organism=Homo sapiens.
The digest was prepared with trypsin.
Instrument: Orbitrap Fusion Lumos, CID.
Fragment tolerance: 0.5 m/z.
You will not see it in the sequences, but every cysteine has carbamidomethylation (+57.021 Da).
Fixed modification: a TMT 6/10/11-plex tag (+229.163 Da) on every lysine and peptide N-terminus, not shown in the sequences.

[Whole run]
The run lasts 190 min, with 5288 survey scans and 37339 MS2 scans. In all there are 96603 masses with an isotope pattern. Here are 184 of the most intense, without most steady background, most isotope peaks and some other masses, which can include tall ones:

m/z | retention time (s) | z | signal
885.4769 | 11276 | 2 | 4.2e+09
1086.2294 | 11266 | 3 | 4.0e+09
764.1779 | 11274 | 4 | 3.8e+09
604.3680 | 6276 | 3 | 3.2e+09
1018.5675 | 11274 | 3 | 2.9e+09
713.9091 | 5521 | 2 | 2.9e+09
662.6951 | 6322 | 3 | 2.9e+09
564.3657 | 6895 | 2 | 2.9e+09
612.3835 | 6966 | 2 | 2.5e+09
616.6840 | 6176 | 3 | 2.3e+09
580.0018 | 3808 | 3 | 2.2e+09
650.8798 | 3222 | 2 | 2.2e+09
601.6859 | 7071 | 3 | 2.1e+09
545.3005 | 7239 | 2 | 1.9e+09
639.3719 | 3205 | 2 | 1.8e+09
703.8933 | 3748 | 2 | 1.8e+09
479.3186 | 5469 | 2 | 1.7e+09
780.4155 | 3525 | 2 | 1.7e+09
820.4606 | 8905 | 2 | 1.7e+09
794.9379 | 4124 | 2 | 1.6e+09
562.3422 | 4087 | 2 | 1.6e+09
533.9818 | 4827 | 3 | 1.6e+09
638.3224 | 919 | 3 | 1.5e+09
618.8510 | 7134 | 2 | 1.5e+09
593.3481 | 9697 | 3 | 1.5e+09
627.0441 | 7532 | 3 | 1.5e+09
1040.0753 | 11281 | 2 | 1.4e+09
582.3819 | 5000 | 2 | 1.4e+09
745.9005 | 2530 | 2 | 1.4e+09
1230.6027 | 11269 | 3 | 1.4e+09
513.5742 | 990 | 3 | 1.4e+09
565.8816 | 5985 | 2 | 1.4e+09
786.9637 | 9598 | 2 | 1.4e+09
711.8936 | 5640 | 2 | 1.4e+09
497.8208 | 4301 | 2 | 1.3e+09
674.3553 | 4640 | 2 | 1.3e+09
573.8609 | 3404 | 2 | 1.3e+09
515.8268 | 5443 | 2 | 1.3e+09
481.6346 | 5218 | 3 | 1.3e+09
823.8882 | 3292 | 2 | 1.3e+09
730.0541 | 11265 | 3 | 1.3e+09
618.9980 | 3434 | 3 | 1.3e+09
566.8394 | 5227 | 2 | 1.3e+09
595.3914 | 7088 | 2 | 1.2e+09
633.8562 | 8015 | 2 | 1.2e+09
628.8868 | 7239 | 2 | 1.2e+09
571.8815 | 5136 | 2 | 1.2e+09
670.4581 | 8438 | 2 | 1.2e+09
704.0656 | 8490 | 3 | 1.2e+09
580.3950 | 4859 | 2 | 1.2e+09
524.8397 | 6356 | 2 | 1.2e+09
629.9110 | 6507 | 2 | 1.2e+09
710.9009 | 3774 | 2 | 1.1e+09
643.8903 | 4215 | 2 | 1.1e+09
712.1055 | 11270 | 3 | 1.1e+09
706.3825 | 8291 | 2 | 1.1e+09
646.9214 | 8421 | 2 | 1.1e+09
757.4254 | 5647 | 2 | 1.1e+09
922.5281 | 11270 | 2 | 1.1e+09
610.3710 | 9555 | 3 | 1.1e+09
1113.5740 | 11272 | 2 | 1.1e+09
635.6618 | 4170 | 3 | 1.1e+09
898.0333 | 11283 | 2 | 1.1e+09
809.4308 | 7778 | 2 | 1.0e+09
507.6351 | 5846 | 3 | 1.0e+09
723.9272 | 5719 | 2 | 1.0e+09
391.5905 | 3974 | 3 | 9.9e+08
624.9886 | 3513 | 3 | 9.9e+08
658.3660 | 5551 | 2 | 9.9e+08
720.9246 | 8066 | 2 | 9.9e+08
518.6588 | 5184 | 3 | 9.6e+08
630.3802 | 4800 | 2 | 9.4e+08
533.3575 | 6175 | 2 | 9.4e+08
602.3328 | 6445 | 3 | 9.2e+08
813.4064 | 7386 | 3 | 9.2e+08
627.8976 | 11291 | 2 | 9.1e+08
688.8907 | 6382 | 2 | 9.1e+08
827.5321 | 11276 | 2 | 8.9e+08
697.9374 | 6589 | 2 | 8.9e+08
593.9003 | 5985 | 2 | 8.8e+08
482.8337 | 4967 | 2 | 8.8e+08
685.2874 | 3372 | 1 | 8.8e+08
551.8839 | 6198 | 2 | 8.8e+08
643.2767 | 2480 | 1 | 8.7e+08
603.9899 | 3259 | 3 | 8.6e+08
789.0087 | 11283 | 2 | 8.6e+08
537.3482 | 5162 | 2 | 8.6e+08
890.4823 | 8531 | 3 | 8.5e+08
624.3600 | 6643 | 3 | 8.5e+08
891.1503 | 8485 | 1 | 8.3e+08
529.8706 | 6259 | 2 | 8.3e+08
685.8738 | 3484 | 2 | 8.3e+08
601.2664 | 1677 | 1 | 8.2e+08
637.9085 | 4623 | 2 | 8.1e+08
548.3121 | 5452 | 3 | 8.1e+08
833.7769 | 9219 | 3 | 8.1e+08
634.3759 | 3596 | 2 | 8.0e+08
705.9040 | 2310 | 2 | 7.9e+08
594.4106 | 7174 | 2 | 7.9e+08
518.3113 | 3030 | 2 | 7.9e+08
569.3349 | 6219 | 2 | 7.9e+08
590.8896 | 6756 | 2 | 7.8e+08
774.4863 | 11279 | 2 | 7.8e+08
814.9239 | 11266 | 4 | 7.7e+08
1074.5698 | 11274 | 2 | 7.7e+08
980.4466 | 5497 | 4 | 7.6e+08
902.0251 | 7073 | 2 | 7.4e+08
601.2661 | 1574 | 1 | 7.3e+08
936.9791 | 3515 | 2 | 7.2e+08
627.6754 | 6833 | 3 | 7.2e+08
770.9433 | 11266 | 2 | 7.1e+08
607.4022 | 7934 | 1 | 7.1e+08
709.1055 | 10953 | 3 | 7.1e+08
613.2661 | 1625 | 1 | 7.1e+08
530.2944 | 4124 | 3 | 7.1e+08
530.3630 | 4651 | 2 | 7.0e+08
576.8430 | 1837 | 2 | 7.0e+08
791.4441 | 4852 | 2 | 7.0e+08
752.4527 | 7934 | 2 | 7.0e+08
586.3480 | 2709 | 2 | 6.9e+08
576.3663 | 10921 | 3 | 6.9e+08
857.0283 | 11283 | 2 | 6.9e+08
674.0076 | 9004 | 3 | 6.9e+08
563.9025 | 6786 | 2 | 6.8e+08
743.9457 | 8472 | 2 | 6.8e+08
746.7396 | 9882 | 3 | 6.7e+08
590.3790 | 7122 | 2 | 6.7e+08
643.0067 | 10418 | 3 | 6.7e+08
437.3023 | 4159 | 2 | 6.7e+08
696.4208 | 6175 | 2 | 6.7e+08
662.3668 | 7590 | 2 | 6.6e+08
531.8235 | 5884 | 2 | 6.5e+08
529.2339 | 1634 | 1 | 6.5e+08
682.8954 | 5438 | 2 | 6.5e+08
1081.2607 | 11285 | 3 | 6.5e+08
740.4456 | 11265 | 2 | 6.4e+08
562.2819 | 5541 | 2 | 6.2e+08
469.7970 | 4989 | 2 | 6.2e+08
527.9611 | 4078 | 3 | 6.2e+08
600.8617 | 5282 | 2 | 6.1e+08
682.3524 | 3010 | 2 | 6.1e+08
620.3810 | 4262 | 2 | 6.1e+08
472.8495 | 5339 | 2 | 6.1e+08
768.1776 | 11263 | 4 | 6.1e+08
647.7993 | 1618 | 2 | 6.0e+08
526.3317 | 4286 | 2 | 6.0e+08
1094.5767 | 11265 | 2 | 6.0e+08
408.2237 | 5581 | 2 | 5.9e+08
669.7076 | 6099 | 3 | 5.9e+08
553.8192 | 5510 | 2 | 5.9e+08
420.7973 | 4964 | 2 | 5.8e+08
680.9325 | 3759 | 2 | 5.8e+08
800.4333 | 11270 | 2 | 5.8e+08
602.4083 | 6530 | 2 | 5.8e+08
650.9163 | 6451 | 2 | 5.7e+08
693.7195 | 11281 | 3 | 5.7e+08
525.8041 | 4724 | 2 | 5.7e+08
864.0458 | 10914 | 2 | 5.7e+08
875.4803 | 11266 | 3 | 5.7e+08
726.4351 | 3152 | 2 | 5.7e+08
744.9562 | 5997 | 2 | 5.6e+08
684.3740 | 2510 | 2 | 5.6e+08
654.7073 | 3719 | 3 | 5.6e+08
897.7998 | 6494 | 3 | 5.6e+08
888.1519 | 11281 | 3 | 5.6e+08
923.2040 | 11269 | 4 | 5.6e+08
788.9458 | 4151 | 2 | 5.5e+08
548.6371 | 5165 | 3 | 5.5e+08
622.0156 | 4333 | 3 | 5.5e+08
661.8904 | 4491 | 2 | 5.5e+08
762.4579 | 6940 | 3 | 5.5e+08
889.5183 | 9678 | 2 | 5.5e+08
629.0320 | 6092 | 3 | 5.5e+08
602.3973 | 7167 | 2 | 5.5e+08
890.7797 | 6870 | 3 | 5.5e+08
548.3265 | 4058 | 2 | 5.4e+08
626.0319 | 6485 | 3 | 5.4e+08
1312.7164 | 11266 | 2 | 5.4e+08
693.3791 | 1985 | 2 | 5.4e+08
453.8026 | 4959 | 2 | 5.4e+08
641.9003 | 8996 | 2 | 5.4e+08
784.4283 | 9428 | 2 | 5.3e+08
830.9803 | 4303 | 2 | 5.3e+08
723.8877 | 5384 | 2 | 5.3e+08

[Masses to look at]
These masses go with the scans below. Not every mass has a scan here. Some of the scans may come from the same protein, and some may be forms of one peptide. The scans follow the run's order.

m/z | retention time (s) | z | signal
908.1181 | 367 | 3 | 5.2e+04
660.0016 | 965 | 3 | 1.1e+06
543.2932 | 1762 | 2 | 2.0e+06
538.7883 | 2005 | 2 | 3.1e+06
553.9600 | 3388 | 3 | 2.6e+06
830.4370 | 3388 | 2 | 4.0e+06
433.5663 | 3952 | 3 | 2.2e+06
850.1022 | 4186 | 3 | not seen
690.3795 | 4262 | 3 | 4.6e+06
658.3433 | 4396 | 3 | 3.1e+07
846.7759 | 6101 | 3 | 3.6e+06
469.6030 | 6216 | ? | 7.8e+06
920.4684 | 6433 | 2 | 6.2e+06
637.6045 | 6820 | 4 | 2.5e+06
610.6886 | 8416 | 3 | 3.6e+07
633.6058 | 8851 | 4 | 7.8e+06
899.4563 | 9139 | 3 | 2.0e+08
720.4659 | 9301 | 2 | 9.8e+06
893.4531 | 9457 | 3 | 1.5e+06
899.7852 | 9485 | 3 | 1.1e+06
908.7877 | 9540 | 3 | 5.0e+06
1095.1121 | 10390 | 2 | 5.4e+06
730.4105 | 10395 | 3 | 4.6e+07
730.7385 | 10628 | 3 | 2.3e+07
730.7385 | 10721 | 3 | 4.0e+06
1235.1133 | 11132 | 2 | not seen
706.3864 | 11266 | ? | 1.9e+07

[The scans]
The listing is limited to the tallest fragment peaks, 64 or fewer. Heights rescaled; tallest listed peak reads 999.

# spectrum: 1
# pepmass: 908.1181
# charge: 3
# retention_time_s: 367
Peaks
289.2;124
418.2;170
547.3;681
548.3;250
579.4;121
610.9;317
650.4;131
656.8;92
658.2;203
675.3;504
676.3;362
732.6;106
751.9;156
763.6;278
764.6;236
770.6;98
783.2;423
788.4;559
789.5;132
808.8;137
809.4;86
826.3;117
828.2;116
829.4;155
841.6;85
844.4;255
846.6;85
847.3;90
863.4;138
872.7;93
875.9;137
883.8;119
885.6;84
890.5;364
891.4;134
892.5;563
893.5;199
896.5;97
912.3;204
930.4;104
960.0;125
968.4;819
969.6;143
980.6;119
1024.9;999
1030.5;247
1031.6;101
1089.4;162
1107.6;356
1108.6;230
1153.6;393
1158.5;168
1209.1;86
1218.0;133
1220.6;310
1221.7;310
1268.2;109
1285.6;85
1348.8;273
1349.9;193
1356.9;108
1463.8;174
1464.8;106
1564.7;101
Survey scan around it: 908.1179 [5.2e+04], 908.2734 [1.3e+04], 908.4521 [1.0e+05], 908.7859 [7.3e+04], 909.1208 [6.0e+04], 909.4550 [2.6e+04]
Marked peaks:
289.2: y2
418.2: y3
547.3: y4
548.3: y4 isotope
579.4: b3
610.9: b9^2
650.4: b4
675.3: y5
732.6: b11^2
751.9: y12^2
763.6: b5
783.2: b12^2
788.4: y6
789.5: y6 isotope
808.8: y13^2
863.4: y14-18^2
872.7: y14^2
892.5: b6
893.5: b6 isotope
968.4: b15^2
980.6: y16^2
1024.9: b16^2
1030.5: y8
1031.6: y8 isotope
1107.6: b8
1108.6: b8 isotope
1158.5: y9
1220.6: b9
1348.8: b10
1349.9: b10 isotope
1463.8: b11
1464.8: b11 isotope
1564.7: b12
Plausible peptides:
* DFSALESQLQDTQELLQEENR (high)
Protein: Myosin-9 (MYH9, P35579)

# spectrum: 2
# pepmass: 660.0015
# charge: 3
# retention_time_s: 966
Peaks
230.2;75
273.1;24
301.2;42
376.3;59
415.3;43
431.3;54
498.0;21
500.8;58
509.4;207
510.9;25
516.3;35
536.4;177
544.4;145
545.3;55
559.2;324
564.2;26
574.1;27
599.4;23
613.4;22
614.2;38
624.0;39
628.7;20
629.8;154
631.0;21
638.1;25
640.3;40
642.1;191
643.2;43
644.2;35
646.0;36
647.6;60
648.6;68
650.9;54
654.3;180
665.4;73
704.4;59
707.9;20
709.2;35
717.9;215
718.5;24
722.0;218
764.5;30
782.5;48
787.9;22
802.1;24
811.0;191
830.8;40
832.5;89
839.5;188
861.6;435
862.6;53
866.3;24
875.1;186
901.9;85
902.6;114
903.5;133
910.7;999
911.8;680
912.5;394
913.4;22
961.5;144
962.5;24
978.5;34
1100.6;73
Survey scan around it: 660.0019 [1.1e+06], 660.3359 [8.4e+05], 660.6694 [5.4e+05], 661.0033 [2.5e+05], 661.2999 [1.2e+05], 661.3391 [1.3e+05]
Marked peaks:
301.2: b1
376.3: y1
415.3: b2
431.3: y5^2
509.4: y6^2
516.3: a3
536.4: y2
544.4: b3
545.3: b3 isotope
559.2: b7^2
574.1: y7^2
638.1: y8^2
654.3: p-18^3
665.4: y3
704.4: b4
717.9: y9^2
722.0: b10^2
764.5: y4
782.5: y10^2
802.1: b11^2
832.5: b5
839.5: y11^2
861.6: y5
862.6: y5 isotope
961.5: b6
962.5: b6 isotope
1100.6: b7-17
Plausible peptides:
* ANECQERPVECK (high)
Protein: XIAP-associated factor 1 (XAF1, Q6GPH4)

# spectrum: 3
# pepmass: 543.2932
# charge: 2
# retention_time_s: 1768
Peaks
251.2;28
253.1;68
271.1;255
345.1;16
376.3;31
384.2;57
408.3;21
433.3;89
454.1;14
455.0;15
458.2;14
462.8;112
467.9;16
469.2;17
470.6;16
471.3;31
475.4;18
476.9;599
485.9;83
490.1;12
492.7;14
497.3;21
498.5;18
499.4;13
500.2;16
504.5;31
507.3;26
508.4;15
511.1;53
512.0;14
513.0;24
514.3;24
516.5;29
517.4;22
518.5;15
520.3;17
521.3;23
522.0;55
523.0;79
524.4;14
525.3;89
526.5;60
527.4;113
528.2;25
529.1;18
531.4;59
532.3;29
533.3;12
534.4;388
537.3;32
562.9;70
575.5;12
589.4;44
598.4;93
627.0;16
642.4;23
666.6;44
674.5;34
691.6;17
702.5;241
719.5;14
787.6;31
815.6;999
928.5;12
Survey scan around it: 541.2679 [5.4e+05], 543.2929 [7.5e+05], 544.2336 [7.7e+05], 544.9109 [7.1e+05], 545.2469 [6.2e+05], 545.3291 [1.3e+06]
Marked peaks: no assignments
Plausible peptides: unknown

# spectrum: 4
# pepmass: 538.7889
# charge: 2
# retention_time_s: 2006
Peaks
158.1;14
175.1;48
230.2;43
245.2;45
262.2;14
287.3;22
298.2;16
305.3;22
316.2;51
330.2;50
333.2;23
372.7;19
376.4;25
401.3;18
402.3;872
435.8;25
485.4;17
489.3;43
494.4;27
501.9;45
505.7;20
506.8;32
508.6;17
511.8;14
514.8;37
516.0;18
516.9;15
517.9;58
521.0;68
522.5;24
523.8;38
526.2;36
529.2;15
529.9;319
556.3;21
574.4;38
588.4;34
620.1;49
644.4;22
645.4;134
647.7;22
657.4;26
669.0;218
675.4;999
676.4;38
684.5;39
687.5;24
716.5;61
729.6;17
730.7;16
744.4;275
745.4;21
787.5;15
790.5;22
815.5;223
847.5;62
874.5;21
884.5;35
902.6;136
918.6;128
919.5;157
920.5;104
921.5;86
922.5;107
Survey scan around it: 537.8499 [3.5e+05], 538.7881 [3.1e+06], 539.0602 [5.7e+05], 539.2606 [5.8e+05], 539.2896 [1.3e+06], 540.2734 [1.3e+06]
Marked peaks:
175.1: y1
262.2: y2
287.3: b1
316.2: y3-17
333.2: y3
402.3: b2
489.3: y5
529.9: p-18^2
588.4: b3
645.4: b4
657.4: y6-18
675.4: y6
676.4: y6 isotope
716.5: a5
744.4: b5
745.4: b5 isotope
790.5: y7
815.5: b6
874.5: a7
884.5: b7-18
902.6: b7
Plausible peptides:
* GDWGVASR (high)
Protein: Uncharacterized protein C9orf40 (C9orf40, Q8IXQ3)

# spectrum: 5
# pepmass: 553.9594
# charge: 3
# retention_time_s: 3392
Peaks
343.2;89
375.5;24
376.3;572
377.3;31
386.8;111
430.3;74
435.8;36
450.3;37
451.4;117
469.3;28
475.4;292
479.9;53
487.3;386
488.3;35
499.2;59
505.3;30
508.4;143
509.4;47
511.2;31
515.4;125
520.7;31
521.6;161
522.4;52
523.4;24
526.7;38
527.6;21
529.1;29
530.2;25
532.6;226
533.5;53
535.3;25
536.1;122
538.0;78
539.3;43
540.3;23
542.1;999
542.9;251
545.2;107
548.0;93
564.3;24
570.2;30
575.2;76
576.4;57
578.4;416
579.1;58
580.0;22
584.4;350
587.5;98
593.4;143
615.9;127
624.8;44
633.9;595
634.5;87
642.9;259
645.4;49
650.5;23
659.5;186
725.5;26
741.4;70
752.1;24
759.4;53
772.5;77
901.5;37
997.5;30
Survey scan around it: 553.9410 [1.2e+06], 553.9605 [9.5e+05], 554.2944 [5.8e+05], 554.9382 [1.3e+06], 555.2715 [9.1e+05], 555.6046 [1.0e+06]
Marked peaks:
343.2: y3
386.8: b6^2
451.4: b7^2
469.3: y5-18
487.3: y5
488.3: y5 isotope
505.3: b3
508.4: b9^2
548.0: p-18^3
578.4: y13^2
584.4: b4-18
587.5: b11^2
615.9: b12^2
645.4: y7
659.5: b5 or b13^2
759.4: y9
772.5: b6
901.5: b7
Plausible peptides:
* AFGPGLQ[Deamidated]GGSAGSPAR (high)
Protein: Filamin-A (FLNA, P21333)

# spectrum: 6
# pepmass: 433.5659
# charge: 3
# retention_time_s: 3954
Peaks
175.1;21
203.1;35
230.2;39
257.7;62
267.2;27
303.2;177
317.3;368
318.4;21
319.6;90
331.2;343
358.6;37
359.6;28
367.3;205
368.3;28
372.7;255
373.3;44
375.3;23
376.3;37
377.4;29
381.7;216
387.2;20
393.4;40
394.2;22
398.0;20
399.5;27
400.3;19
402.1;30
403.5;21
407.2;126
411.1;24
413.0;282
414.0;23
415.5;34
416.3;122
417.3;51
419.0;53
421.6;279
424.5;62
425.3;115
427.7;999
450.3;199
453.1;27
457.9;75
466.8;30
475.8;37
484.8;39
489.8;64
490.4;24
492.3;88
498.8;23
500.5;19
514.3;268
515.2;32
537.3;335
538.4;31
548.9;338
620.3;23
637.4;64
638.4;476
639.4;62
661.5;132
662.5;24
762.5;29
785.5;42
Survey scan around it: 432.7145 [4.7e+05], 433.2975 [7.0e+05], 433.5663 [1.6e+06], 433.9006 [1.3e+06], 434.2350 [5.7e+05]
Marked peaks:
175.1: y1
303.2: y3
319.6: y6^2
331.2: b3^2
367.3: b1
368.3: b1 isotope
372.7: b4-18^2
381.7: b4^2
393.4: y7^2
416.3: b5-18^2
425.3: b5^2
427.7: p-18^3
450.3: y4
466.8: y8^2
498.8: b6^2
514.3: b2
515.2: b2 isotope
537.3: y5
538.4: y5 isotope
638.4: y6
639.4: y6 isotope
661.5: b3
662.5: b3 isotope
762.5: b4
785.5: y7
Plausible peptides:
* HFFTSFGAR (high)
Protein: Protein Aster-A (GRAMD1A, Q96CP6) (or a close relative)

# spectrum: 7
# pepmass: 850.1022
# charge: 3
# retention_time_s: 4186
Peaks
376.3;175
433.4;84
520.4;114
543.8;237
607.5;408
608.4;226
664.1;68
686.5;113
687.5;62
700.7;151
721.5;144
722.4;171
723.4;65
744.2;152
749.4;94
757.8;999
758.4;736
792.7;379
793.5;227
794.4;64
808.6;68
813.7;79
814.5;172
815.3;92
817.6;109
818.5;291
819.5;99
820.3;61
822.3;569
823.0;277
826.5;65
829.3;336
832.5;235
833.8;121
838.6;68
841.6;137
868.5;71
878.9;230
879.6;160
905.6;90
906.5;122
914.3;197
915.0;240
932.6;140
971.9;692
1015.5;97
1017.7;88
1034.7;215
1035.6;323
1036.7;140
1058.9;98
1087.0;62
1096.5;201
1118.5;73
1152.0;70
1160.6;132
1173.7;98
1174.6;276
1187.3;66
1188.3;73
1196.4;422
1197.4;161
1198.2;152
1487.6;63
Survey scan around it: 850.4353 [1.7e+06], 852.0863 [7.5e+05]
Marked peaks:
376.3: y1
433.4: y2
520.4: y3
543.8: b7^2
607.5: y4
686.5: b4
687.5: b4 isotope
700.7: b10^2
721.5: y5
757.8: b11^2
792.7: y6
793.5: y6 isotope
813.7: b12-18^2
822.3: b12^2
878.9: b13^2
905.6: y7
971.9: b15^2
1017.7: y8-17
1034.7: y8
1058.9: b17^2
Plausible peptides:
* Q[Deamidated]AQQERDELADEIANSSGK (very low)
* QAQQ[Deamidated]ERDELADEIANSSGK (very low)
* QAQ[Deamidated]QERDELADEIANSSGK (very low)
The peaks do not settle the modification site.
Protein: Myosin-9 (MYH9, P35579)

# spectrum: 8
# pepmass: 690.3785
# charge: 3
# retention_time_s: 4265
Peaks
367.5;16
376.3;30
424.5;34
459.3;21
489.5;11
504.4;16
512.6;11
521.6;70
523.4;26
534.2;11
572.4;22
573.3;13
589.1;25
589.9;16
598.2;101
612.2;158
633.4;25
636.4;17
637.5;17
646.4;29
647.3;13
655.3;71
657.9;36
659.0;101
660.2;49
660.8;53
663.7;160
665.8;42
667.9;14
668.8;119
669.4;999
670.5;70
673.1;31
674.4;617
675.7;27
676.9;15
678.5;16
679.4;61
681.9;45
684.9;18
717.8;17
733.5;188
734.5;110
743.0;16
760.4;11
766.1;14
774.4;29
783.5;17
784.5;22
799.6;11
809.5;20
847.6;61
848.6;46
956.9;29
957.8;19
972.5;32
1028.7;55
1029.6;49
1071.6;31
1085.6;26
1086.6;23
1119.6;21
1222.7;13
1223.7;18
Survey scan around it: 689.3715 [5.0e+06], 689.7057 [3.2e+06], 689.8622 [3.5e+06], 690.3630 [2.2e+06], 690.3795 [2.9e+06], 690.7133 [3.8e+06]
Marked peaks:
376.3: y1
459.3: b2
521.6: y7^2
523.4: y2
572.4: b3
612.2: b9^2
668.8: b10^2
733.5: y4
734.5: y4 isotope
1028.7: b7
1085.6: b8
1086.6: b8 isotope
Plausible peptides:
* TQLLNNDGHNPLM[Oxidation]K (high)
Protein: Dedicator of cytokinesis protein 11 (DOCK11, Q5JSL3)

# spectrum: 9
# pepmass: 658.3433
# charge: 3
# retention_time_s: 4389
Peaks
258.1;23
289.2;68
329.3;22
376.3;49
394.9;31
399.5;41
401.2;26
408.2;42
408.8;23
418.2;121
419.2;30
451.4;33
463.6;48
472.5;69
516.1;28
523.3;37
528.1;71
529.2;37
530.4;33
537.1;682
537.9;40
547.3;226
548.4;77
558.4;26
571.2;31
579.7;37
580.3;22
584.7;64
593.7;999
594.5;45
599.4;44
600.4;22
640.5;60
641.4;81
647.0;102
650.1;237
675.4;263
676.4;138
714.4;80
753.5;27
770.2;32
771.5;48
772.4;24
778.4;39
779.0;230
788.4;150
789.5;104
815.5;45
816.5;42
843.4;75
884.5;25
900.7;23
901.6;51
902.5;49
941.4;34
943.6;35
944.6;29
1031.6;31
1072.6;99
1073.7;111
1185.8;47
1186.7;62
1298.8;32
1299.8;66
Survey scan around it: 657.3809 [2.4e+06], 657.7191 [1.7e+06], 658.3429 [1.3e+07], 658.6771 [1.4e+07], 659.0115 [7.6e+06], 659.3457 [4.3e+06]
Relative to scan 1, this peptide measures about 749.32 Da lighter. The peaks in common include scan 1's y2, y3, y4, y5 and y6. Shifted by that mass, divided by the ion's charge: scan 1's b10 to 599.4 (b3 here), b11 to 714.4 (b4 here), b12 to 815.5 (b5 here), b15^2 to 593.7 (b8^2 here), b16^2 to 650.1 (b9^2 here).
Marked peaks:
289.2: y2
401.2: y3-17
418.2: y3
419.2: y3 isotope
451.4: y7^2
537.1: b7^2
547.3: y4
548.4: y4 isotope
593.7: b8^2
599.4: b3
600.4: b3 isotope
650.1: b9^2
675.4: y5
676.4: y5 isotope
714.4: b4
778.4: b11^2
788.4: y6
815.5: b5
884.5: y7-17
901.6: y7
943.6: b6
1072.6: b7
1185.8: b8
1298.8: b9
Plausible peptides:
* QLQDTQELLQEENR (high)
Protein: Myosin-9 (MYH9, P35579)

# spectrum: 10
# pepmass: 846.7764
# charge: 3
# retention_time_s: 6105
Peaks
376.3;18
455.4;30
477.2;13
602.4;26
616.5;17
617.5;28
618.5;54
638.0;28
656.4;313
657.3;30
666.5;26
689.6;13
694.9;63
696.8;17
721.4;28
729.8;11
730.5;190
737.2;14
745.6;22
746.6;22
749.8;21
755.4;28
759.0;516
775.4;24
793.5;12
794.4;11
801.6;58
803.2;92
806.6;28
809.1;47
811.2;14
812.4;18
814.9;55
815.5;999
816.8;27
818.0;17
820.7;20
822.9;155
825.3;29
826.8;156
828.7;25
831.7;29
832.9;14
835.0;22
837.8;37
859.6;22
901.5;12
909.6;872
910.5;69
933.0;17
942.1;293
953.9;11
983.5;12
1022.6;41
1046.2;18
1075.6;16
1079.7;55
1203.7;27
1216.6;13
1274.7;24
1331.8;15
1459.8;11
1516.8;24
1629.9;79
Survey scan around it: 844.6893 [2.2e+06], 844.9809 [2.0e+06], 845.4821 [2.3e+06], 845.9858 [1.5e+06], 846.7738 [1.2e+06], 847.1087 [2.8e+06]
Marked peaks:
455.4: y11^2
616.5: b4
656.4: y8
657.3: y8 isotope
721.4: b14-18^2
730.5: b5
755.4: y9
759.0: b15^2
806.6: b16-18^2
815.5: b16^2
859.6: b6
909.6: y11
910.5: y11 isotope
942.1: b19^2
1022.6: y12
1075.6: b8
1079.7: y13
1203.7: b10
1274.7: b11
1331.8: b12
1459.8: b14
1516.8: b15
1629.9: b16
Plausible peptides:
* SSLVNESEGAAGGAGIPGVPGAGAGAR (high)
Protein: Transcription factor 7 (TCF7, P36402)

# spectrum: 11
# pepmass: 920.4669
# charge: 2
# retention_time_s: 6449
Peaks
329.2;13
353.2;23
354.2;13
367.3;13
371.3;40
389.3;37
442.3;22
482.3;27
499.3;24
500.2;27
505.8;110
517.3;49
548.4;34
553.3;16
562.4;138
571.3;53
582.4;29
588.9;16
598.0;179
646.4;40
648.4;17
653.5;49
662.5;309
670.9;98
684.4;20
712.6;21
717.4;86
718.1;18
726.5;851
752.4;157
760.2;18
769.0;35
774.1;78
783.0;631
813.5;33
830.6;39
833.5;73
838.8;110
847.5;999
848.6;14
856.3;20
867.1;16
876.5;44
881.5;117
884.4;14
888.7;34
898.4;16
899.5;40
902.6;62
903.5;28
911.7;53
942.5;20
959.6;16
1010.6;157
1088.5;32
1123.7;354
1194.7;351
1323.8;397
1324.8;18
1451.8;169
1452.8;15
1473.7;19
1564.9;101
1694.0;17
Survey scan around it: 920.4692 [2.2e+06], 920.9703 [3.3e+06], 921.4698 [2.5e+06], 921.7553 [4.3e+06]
Marked peaks:
367.3: b1
371.3: y3-18
389.3: y3
499.3: y4-18
500.2: y4-17
505.8: b7^2
517.3: y4
562.4: b8^2
582.4: b3
598.0: b9^2
646.4: y5
653.5: b4
662.5: b10^2
717.4: y6
726.5: b11^2
752.4: b5
783.0: b12^2
813.5: y7-17
830.6: y7
847.5: b13^2
881.5: b6
911.7: p-18^2
942.5: y8-17
1010.6: b7
1088.5: y9
1123.7: b8
1194.7: b9
1323.8: b10
1324.8: b10 isotope
1451.8: b11
1452.8: b11 isotope
1564.9: b12
1694.0: b13
Plausible peptides:
* HSQAVEELAEQLEQ (high)
Protein: Myosin-9 (MYH9, P35579)

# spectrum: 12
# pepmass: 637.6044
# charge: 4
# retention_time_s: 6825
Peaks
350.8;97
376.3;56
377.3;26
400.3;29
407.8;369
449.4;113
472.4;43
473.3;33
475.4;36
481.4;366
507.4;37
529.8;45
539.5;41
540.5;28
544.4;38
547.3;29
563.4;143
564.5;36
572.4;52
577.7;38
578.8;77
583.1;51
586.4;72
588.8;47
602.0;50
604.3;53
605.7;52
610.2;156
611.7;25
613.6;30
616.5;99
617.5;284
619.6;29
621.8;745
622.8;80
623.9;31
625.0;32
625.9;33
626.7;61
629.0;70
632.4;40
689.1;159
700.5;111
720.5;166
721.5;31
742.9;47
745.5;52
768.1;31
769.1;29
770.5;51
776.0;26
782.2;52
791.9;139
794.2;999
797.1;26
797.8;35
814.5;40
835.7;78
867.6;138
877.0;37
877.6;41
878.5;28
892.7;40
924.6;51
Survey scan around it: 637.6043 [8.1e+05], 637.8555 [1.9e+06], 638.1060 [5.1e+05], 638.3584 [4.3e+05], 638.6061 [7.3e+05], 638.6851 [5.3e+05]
Marked peaks:
350.8: b4^2
400.3: b2
407.8: b5^2
481.4: b6^2
563.4: b3
564.5: b3 isotope
610.2: b11^3
689.1: y9^2
700.5: b4
720.5: y6
721.5: y6 isotope
791.9: b16^3
794.2: y11^2
814.5: b5
867.6: y12^2
Plausible peptides:
* AVYHNM[Oxidation]PLIWKPGYLDR (high)
Protein: Small ribosomal subunit protein mS27 (MRPS27, Q92552)

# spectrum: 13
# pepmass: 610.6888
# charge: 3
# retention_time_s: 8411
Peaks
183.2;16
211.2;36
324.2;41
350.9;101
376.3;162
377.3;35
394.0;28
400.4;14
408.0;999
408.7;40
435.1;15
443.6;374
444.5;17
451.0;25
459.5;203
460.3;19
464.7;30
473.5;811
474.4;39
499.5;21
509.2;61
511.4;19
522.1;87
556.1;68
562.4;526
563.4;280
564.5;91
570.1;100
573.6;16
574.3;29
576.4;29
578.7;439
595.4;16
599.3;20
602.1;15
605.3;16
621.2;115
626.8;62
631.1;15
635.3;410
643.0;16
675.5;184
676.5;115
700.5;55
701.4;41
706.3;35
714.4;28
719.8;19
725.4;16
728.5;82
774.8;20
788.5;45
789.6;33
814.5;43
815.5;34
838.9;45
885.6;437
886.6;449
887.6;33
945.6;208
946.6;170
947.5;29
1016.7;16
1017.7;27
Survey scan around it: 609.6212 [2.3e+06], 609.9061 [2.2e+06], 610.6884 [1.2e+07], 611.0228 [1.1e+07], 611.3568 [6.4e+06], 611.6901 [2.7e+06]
Against scan 12, this peptide measures about 717.34 Da lighter. Shared peaks include scan 12's b4, b4^2, b5 and b5^2.
Marked peaks:
350.9: b4^2
376.3: y1
377.3: y1 isotope
408.0: b5^2
443.6: y5^2
473.5: b6^2
522.1: b7^2
562.4: y2
578.7: b8^2
635.3: b9^2
675.5: y3
700.5: b4
788.5: y4
814.5: b5
885.6: y5
945.6: b6
1016.7: y6
Plausible peptides:
* AVYHNMPLIWK (high)
Protein: Small ribosomal subunit protein mS27 (MRPS27, Q92552)

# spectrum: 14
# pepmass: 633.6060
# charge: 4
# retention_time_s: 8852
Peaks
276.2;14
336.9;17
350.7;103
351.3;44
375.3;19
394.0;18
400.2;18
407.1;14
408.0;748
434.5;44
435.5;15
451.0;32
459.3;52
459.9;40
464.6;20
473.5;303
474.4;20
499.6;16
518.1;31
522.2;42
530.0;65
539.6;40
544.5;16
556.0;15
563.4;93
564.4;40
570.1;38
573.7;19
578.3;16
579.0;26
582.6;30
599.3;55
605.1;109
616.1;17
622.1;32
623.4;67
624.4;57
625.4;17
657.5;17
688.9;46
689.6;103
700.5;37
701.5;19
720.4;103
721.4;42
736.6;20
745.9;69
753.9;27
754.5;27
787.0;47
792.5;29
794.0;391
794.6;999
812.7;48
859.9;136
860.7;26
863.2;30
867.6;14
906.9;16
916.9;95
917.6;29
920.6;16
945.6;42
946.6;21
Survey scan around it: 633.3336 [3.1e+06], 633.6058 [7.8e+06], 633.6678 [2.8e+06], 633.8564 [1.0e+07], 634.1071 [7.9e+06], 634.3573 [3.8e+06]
Against scan 12, this peptide measures about 15.99 Da lighter. Recurring here: that scan's b3, b4, b4^2, b5^2, y6, y9^2 and y11^2. Shifted by that mass, divided by the ion's charge: scan 12's b6^2 to 473.5, b11^3 to 605.1, y12^2 to 859.9.
Marked peaks:
350.7: b4^2
408.0: b5^2
473.5: b6^2
563.4: b3
564.4: b3 isotope
605.1: b11^3
623.4: y5
688.9: y9^2
700.5: b4
701.5: b4 isotope
720.4: y6
721.4: y6 isotope
794.0: y11^2
859.9: y12^2
916.9: y13^2
945.6: b6
946.6: b6 isotope
Plausible peptides:
* AVYHNMPLIWKPGYLDR (high)
Protein: Small ribosomal subunit protein mS27 (MRPS27, Q92552)

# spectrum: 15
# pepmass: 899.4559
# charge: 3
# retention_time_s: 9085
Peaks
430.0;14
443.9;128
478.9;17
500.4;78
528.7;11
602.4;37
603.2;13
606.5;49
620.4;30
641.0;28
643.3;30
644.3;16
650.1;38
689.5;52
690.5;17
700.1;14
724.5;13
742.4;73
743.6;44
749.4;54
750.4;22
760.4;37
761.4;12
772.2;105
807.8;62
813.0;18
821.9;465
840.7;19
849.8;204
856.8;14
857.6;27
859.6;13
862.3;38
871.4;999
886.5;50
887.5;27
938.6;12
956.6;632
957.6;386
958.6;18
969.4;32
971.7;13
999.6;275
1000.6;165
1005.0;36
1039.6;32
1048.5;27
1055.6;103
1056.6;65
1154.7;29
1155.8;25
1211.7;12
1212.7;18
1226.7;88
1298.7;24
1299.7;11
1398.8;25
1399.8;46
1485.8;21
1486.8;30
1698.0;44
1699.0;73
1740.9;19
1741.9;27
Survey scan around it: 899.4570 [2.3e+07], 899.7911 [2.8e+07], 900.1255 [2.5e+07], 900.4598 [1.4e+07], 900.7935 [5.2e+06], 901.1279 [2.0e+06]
Marked peaks:
443.9: b5^2
500.4: b6^2
602.4: y6
603.2: y6 isotope
606.5: b8^2
620.4: b3
689.5: y7
690.5: y7 isotope
742.4: y8-18
749.4: b4
750.4: b4 isotope
760.4: y8
761.4: y8 isotope
772.2: b11^2
821.9: b12^2
849.8: y17^2
871.4: b13^2
886.5: b5
887.5: b5 isotope
956.6: y10
957.6: y10 isotope
969.4: b15^2
999.6: b6
1000.6: b6 isotope
1055.6: y11
1056.6: y11 isotope
1154.7: y12
1155.8: y12 isotope
1211.7: b8
1298.7: b9
1299.7: b9 isotope
1398.8: y14
1485.8: y15
1698.0: y17
Plausible peptides:
* FNEEHIPDSPFVVPVASPSGDAR (high)
Protein: Filamin-A (FLNA, P21333)

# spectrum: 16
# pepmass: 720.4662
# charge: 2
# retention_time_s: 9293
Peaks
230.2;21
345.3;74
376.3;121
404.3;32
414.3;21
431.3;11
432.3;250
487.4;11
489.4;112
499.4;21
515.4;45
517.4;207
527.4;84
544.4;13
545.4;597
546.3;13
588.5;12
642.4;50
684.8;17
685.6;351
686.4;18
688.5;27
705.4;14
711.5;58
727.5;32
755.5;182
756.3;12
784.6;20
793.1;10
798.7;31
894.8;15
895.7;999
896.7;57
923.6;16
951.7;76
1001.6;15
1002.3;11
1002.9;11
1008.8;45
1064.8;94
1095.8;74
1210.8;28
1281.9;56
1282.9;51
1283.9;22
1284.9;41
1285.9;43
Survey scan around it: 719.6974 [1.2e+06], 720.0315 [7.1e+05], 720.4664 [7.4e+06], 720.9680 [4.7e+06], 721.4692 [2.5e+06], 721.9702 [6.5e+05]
Marked peaks:
345.3: b1
376.3: y1
404.3: a2
414.3: b2-18
432.3: b2
489.4: y2
517.4: a3
527.4: b3-18
545.4: b3
546.3: b3 isotope
588.5: y3
642.4: b4
685.6: y4
686.4: y4 isotope
711.5: p-18^2
727.5: a5
755.5: b5
798.7: y5
895.7: y6
896.7: y6 isotope
951.7: b7
1008.8: y7
1064.8: b8
1095.8: y8
Plausible peptides:
* DSIPLPVIK (high)
Protein: Ral GTPase-activating protein subunit beta (RALGAPB, Q86X10)

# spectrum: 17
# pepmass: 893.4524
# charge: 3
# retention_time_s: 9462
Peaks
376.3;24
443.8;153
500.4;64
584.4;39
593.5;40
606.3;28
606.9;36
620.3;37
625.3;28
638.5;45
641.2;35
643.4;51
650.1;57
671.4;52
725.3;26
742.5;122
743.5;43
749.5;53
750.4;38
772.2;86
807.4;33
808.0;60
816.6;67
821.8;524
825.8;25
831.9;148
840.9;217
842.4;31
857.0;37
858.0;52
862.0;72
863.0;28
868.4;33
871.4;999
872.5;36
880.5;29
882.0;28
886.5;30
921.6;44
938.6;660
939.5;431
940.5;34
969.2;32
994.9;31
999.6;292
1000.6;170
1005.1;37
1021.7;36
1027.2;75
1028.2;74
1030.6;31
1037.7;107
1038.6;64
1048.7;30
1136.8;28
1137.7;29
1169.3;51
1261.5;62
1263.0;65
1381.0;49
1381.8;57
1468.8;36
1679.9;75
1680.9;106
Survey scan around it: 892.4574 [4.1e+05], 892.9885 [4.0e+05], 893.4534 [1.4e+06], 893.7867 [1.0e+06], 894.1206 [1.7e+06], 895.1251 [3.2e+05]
Marked peaks:
443.8: b5^2
500.4: b6^2
584.4: y6
620.3: b3
671.4: y7
742.5: y8
743.5: y8 isotope
749.5: b4
772.2: b11^2
821.8: b12^2
831.9: y17-18^2 or y17-17^2
840.9: y17^2
862.0: b13-18^2
868.4: b5-18
871.4: b13^2
886.5: b5
938.6: y10
939.5: y10 isotope
969.2: b15^2
999.6: b6
1000.6: b6 isotope
1037.7: y11
1038.6: y11 isotope
1136.8: y12
1679.9: y17
Plausible peptides:
* FNEEHIPDSPFVVPVASPSGD[Dehydrated]AR (low)
* FNEEHIPDSPFVVPVAS[Dehydrated]PSGDAR (very low)
* FNEEHIPDSPFVVPVASPS[Dehydrated]GDAR (very low)
The peaks do not settle the modification site.
Protein: Filamin-A (FLNA, P21333)

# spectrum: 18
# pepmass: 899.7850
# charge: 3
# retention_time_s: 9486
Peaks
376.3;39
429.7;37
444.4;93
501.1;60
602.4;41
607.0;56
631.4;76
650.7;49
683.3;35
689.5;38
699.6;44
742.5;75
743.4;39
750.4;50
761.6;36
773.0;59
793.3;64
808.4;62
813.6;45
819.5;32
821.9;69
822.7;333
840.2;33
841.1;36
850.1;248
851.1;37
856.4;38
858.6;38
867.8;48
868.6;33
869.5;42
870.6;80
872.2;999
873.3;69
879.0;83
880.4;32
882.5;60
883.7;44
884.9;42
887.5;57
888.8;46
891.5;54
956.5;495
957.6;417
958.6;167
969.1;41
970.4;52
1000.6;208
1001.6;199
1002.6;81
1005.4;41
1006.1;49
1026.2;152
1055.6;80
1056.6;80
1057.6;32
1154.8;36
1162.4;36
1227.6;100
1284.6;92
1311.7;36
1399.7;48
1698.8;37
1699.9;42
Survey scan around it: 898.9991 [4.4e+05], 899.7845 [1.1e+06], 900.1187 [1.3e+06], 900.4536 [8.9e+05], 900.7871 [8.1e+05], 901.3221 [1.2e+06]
Against scan 15, this peptide measures about 0.99 Da heavier. Recurring here: scan 15's b8^2, b12^2, y6, y7, y10, y11 and y12.
Marked peaks:
444.4: b5^2
602.4: y6
607.0: b8^2
689.5: y7
742.5: y8-18
750.4: b4
821.9: b12^2
869.5: b5-18
870.6: b5-17
887.5: b5
956.5: y10
1000.6: b6
1055.6: y11
1154.8: y12
1284.6: y13-17
Plausible peptides:
* FN[Deamidated]EEHIPDSPFVVPVASPSGDAR (fairly high)
Protein: Filamin-A (FLNA, P21333)

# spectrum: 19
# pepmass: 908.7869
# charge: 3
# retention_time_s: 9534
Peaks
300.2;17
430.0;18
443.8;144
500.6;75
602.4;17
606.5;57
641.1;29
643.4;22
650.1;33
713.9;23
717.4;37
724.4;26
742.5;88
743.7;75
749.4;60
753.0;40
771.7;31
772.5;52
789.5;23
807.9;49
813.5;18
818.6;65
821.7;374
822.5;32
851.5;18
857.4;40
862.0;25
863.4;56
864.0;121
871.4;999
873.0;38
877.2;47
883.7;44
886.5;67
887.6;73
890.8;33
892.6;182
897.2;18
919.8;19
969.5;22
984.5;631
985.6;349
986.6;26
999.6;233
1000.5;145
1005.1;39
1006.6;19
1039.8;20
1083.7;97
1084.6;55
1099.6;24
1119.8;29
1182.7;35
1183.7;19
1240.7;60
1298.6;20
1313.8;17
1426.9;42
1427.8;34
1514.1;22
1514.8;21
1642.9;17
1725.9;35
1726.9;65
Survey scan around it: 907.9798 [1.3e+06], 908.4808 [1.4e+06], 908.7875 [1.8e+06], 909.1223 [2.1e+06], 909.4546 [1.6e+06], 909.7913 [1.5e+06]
Against scan 15, this peptide measures about 27.99 Da heavier. The peaks in common include scan 15's b5, b5^2, b6, b6^2, b8^2, b9, b12^2 and b13^2. Shifted by that mass: that scan's y7 to 717.4, y10 to 984.5, y11 to 1083.7, y14 to 1426.9, y17 to 1725.9.
Marked peaks:
443.8: b5^2
500.6: b6^2
606.5: b8^2
650.1: b9^2
713.9: y14^2
717.4: y7
749.4: b4
821.7: b12^2
862.0: b13-18^2
863.4: y17^2
871.4: b13^2
886.5: b5
887.6: y9
984.5: y10
985.6: y10 isotope
999.6: b6
1000.5: b6 isotope
1083.7: y11
1084.6: y11 isotope
1298.6: b9
1426.9: y14
1427.8: y14 isotope
1725.9: y17
Plausible peptides:
* FNEEHIPDSPFVVPVAS[Formyl]PSGDAR (medium)
* FNEEHIPDSPFVVPVASPS[Formyl]GDAR (very low)
The peaks do not settle the modification site.
Protein: Filamin-A (FLNA, P21333)

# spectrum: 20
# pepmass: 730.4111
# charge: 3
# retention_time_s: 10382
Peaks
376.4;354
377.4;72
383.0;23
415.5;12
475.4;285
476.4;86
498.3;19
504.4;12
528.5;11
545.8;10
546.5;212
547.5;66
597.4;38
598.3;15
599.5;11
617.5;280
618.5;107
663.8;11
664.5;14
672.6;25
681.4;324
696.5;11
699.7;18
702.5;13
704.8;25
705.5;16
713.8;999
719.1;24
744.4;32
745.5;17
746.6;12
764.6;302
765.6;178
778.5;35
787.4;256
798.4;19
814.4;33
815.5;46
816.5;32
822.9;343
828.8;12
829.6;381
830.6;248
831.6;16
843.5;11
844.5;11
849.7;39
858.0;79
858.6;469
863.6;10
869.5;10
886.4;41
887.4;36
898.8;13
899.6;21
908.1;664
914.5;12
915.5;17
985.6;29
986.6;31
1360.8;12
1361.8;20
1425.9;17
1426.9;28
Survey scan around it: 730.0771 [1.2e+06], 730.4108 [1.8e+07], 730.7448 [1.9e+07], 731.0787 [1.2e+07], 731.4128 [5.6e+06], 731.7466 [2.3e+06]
Marked peaks:
376.4: y1
377.4: y1 isotope
383.0: y5^2
475.4: y2
476.4: y2 isotope
546.5: y3
547.5: y3 isotope
617.5: y4
618.5: y4 isotope
681.4: y11^2
713.8: b11^2
764.6: y5
765.6: y5 isotope
829.6: b5
830.6: b5 isotope
858.0: b14^2
1360.8: y11
1425.9: b11
Plausible peptides:
* NCIIVPNGDNVFAAVK (high)
Protein: Putative histone PARylation factor 1-like (A8MVJ9) (or a close relative)

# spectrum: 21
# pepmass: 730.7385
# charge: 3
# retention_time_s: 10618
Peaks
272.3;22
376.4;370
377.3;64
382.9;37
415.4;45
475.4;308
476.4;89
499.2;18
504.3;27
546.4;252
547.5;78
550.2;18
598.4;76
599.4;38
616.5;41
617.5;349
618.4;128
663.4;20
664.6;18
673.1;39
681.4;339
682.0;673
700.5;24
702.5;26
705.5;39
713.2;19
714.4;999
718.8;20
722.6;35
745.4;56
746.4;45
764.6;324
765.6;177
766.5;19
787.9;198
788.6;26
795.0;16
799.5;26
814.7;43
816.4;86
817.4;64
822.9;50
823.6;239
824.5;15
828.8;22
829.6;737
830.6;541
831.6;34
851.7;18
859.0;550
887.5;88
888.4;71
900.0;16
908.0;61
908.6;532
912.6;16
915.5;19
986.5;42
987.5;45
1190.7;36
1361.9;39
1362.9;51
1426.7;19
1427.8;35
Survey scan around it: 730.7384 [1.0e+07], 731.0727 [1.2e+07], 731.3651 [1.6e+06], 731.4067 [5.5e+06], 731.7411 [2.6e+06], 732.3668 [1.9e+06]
Compared with scan 20, the neutral mass is about 0.98 Da heavier. The peaks in common include scan 20's b5, y1, y2, y3, y4, y5, y5^2 and y11^2.
Marked peaks:
376.4: y1
377.3: y1 isotope
382.9: y5^2
475.4: y2
476.4: y2 isotope
504.3: b2
546.4: y3
547.5: y3 isotope
598.4: b9-18^2
617.5: y4
618.4: y4 isotope
681.4: y11^2
702.5: a4
714.4: b11^2
764.6: y5
765.6: y5 isotope
787.9: y13^2 or b12^2
822.9: b13^2
829.6: b5
908.0: b15^2
1361.9: y11
1426.7: b11
Plausible peptides:
* NCIIVPN[Deamidated]GDNVFAAVK (low)
* NCIIVPNGDN[Deamidated]VFAAVK (very low)
* N[Deamidated]CIIVPNGDNVFAAVK (very low)
The peaks do not settle the modification site.
Protein: Putative histone PARylation factor 1-like (A8MVJ9) (or a close relative), if the peptide is right

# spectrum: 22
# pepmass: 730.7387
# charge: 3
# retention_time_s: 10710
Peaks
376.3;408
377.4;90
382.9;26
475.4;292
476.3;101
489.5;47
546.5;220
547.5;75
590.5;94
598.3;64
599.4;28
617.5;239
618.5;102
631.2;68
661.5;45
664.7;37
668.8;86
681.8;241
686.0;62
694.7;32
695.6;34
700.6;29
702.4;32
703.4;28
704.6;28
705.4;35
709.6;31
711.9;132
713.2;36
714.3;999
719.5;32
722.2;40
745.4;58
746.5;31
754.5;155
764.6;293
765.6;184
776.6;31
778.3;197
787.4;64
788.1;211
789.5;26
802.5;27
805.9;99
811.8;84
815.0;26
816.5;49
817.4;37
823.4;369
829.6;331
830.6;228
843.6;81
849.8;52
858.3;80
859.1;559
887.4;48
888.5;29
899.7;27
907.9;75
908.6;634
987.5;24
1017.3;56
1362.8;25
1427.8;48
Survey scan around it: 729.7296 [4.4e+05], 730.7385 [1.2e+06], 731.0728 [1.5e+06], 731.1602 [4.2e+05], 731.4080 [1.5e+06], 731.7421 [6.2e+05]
Compared with scan 20, the neutral mass is about 0.98 Da heavier. Recurring here: scan 20's b14^2, y1, y2, y3, y4, y5, y5^2 and y11^2.
Marked peaks:
376.3: y1
377.4: y1 isotope
382.9: y5^2
475.4: y2
489.5: y7^2
546.5: y3
547.5: y3 isotope
617.5: y4
618.5: y4 isotope
681.8: y11^2
714.3: b11^2
764.6: y5
765.6: y5 isotope
823.4: b13^2
829.6: b5
830.6: b5 isotope
858.3: b14^2
907.9: b15^2
Plausible peptides:
* NCIIVPN[Deamidated]GDNVFAAVK (medium)
* NCIIVPNGDN[Deamidated]VFAAVK (very low)
* N[Deamidated]CIIVPNGDNVFAAVK (very low)
The peaks do not settle the modification site.
Protein: Putative histone PARylation factor 1-like (A8MVJ9) (or a close relative)

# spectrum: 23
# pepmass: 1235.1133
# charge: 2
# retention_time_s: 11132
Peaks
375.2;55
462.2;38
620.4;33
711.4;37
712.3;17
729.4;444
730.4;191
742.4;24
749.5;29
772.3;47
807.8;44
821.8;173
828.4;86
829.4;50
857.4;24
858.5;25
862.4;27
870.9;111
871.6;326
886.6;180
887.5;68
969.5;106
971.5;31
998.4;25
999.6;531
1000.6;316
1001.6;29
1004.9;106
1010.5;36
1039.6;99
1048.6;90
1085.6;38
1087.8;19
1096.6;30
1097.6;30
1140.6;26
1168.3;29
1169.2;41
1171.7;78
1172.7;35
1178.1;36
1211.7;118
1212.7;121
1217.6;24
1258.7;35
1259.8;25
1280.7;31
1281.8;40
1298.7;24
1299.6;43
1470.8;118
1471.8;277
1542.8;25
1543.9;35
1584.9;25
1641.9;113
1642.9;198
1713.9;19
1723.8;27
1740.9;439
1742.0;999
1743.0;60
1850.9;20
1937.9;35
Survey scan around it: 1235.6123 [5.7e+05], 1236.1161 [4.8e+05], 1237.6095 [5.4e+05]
Relative to scan 15, this peptide measures about 227.13 Da lighter. Recurring here: scan 15's b4, b5, b6, b8, b9, b12^2, b13^2 and b15^2. Shifted by that mass: scan 15's y6 to 375.2 (y4 here), y7 to 462.2 (y5 here), y10 to 729.4 (y8 here), y11 to 828.4 (y9 here), y14 to 1171.7 (y12 here).
Marked peaks:
375.2: y4
462.2: y5
620.4: b3
711.4: y8-18
712.3: y8-18 isotope
729.4: y8
730.4: y8 isotope
749.5: b4
821.8: b12^2
828.4: y9
829.4: y9 isotope
858.5: a5
870.9: b13^2
886.6: b5
887.5: b5 isotope
969.5: b15^2
971.5: a6
999.6: b6
1000.6: b6 isotope
1004.9: b16^2
1096.6: b7
1171.7: y12
1172.7: y12 isotope
1211.7: b8
1258.7: y13
1259.8: y13 isotope
1280.7: b9-18
1281.8: b9-17
1298.7: b9
1470.8: y15
1542.8: b11
1641.9: b12
1740.9: b13
Plausible peptides:
* FNEEHIPDSPFVVPVASPSGD (high)
Protein: Filamin-A (FLNA, P21333)

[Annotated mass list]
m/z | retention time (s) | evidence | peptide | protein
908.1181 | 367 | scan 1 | DFSALESQLQDTQELLQEENR | MYH9
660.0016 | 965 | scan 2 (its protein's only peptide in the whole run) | ANECQERPVECK | XAF1 (rests on one peptide)
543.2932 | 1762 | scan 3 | not assigned | -
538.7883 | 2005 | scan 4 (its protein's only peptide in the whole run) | GDWGVASR | C9orf40 (rests on one peptide)
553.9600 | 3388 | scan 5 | AFGPGLQ[Deamidated]GGSAGSPAR | FLNA
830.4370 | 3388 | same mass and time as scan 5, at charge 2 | AFGPGLQ[Deamidated]GGSAGSPAR | FLNA
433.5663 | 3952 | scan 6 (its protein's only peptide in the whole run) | HFFTSFGAR | GRAMD1A (or a close relative) (rests on one peptide)
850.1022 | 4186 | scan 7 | Q[Deamidated]AQQERDELADEIANSSGK (site uncertain) | MYH9
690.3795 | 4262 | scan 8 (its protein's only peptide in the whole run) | TQLLNNDGHNPLM[Oxidation]K | DOCK11 (rests on one peptide)
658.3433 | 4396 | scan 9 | QLQDTQELLQEENR | MYH9
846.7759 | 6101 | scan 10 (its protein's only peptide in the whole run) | SSLVNESEGAAGGAGIPGVPGAGAGAR | TCF7 (rests on one peptide)
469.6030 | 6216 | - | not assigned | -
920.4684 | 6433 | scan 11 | HSQAVEELAEQLEQ | MYH9
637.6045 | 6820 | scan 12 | AVYHNM[Oxidation]PLIWKPGYLDR | MRPS27
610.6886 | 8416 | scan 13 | AVYHNMPLIWK | MRPS27
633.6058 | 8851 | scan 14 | AVYHNMPLIWKPGYLDR | MRPS27
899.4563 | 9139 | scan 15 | FNEEHIPDSPFVVPVASPSGDAR | FLNA
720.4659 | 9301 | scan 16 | DSIPLPVIK | RALGAPB
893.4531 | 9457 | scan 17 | FNEEHIPDSPFVVPVASPSGD[Dehydrated]AR (site uncertain) | FLNA
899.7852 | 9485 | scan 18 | FN[Deamidated]EEHIPDSPFVVPVASPSGDAR | FLNA
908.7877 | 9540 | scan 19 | FNEEHIPDSPFVVPVAS[Formyl]PSGDAR (site uncertain) | FLNA
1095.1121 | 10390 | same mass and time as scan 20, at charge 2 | NCIIVPNGDNVFAAVK | Putative histone PARylation factor 1-like (A8MVJ9) (or a close relative)
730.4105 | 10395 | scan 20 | NCIIVPNGDNVFAAVK | Putative histone PARylation factor 1-like (A8MVJ9) (or a close relative)
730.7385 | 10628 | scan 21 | NCIIVPN[Deamidated]GDNVFAAVK (uncertain) | Putative histone PARylation factor 1-like (A8MVJ9) (or a close relative), if the peptide is right
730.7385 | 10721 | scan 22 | NCIIVPN[Deamidated]GDNVFAAVK (site uncertain) | Putative histone PARylation factor 1-like (A8MVJ9) (or a close relative)
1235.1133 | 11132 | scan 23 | FNEEHIPDSPFVVPVASPSGD | FLNA
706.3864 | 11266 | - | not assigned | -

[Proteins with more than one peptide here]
- Scans 1, 7, 9 and 11: 4 peptides of Myosin-9 (MYH9, P35579). These scans cover residues 1194-1207, 1302-1322 and 1698-1716 of its 1960 residues.
- Scans 5, 15, 17, 18, 19 and 23: 3 peptides of Filamin-A (FLNA, P21333). These scans cover residues 1072-1087 and 2311-2333 of its 2647 residues.
- Scans 12, 13 and 14: 2 peptides of Small ribosomal subunit protein mS27 (MRPS27, Q92552). These scans cover residues 242-258 of its 414 residues.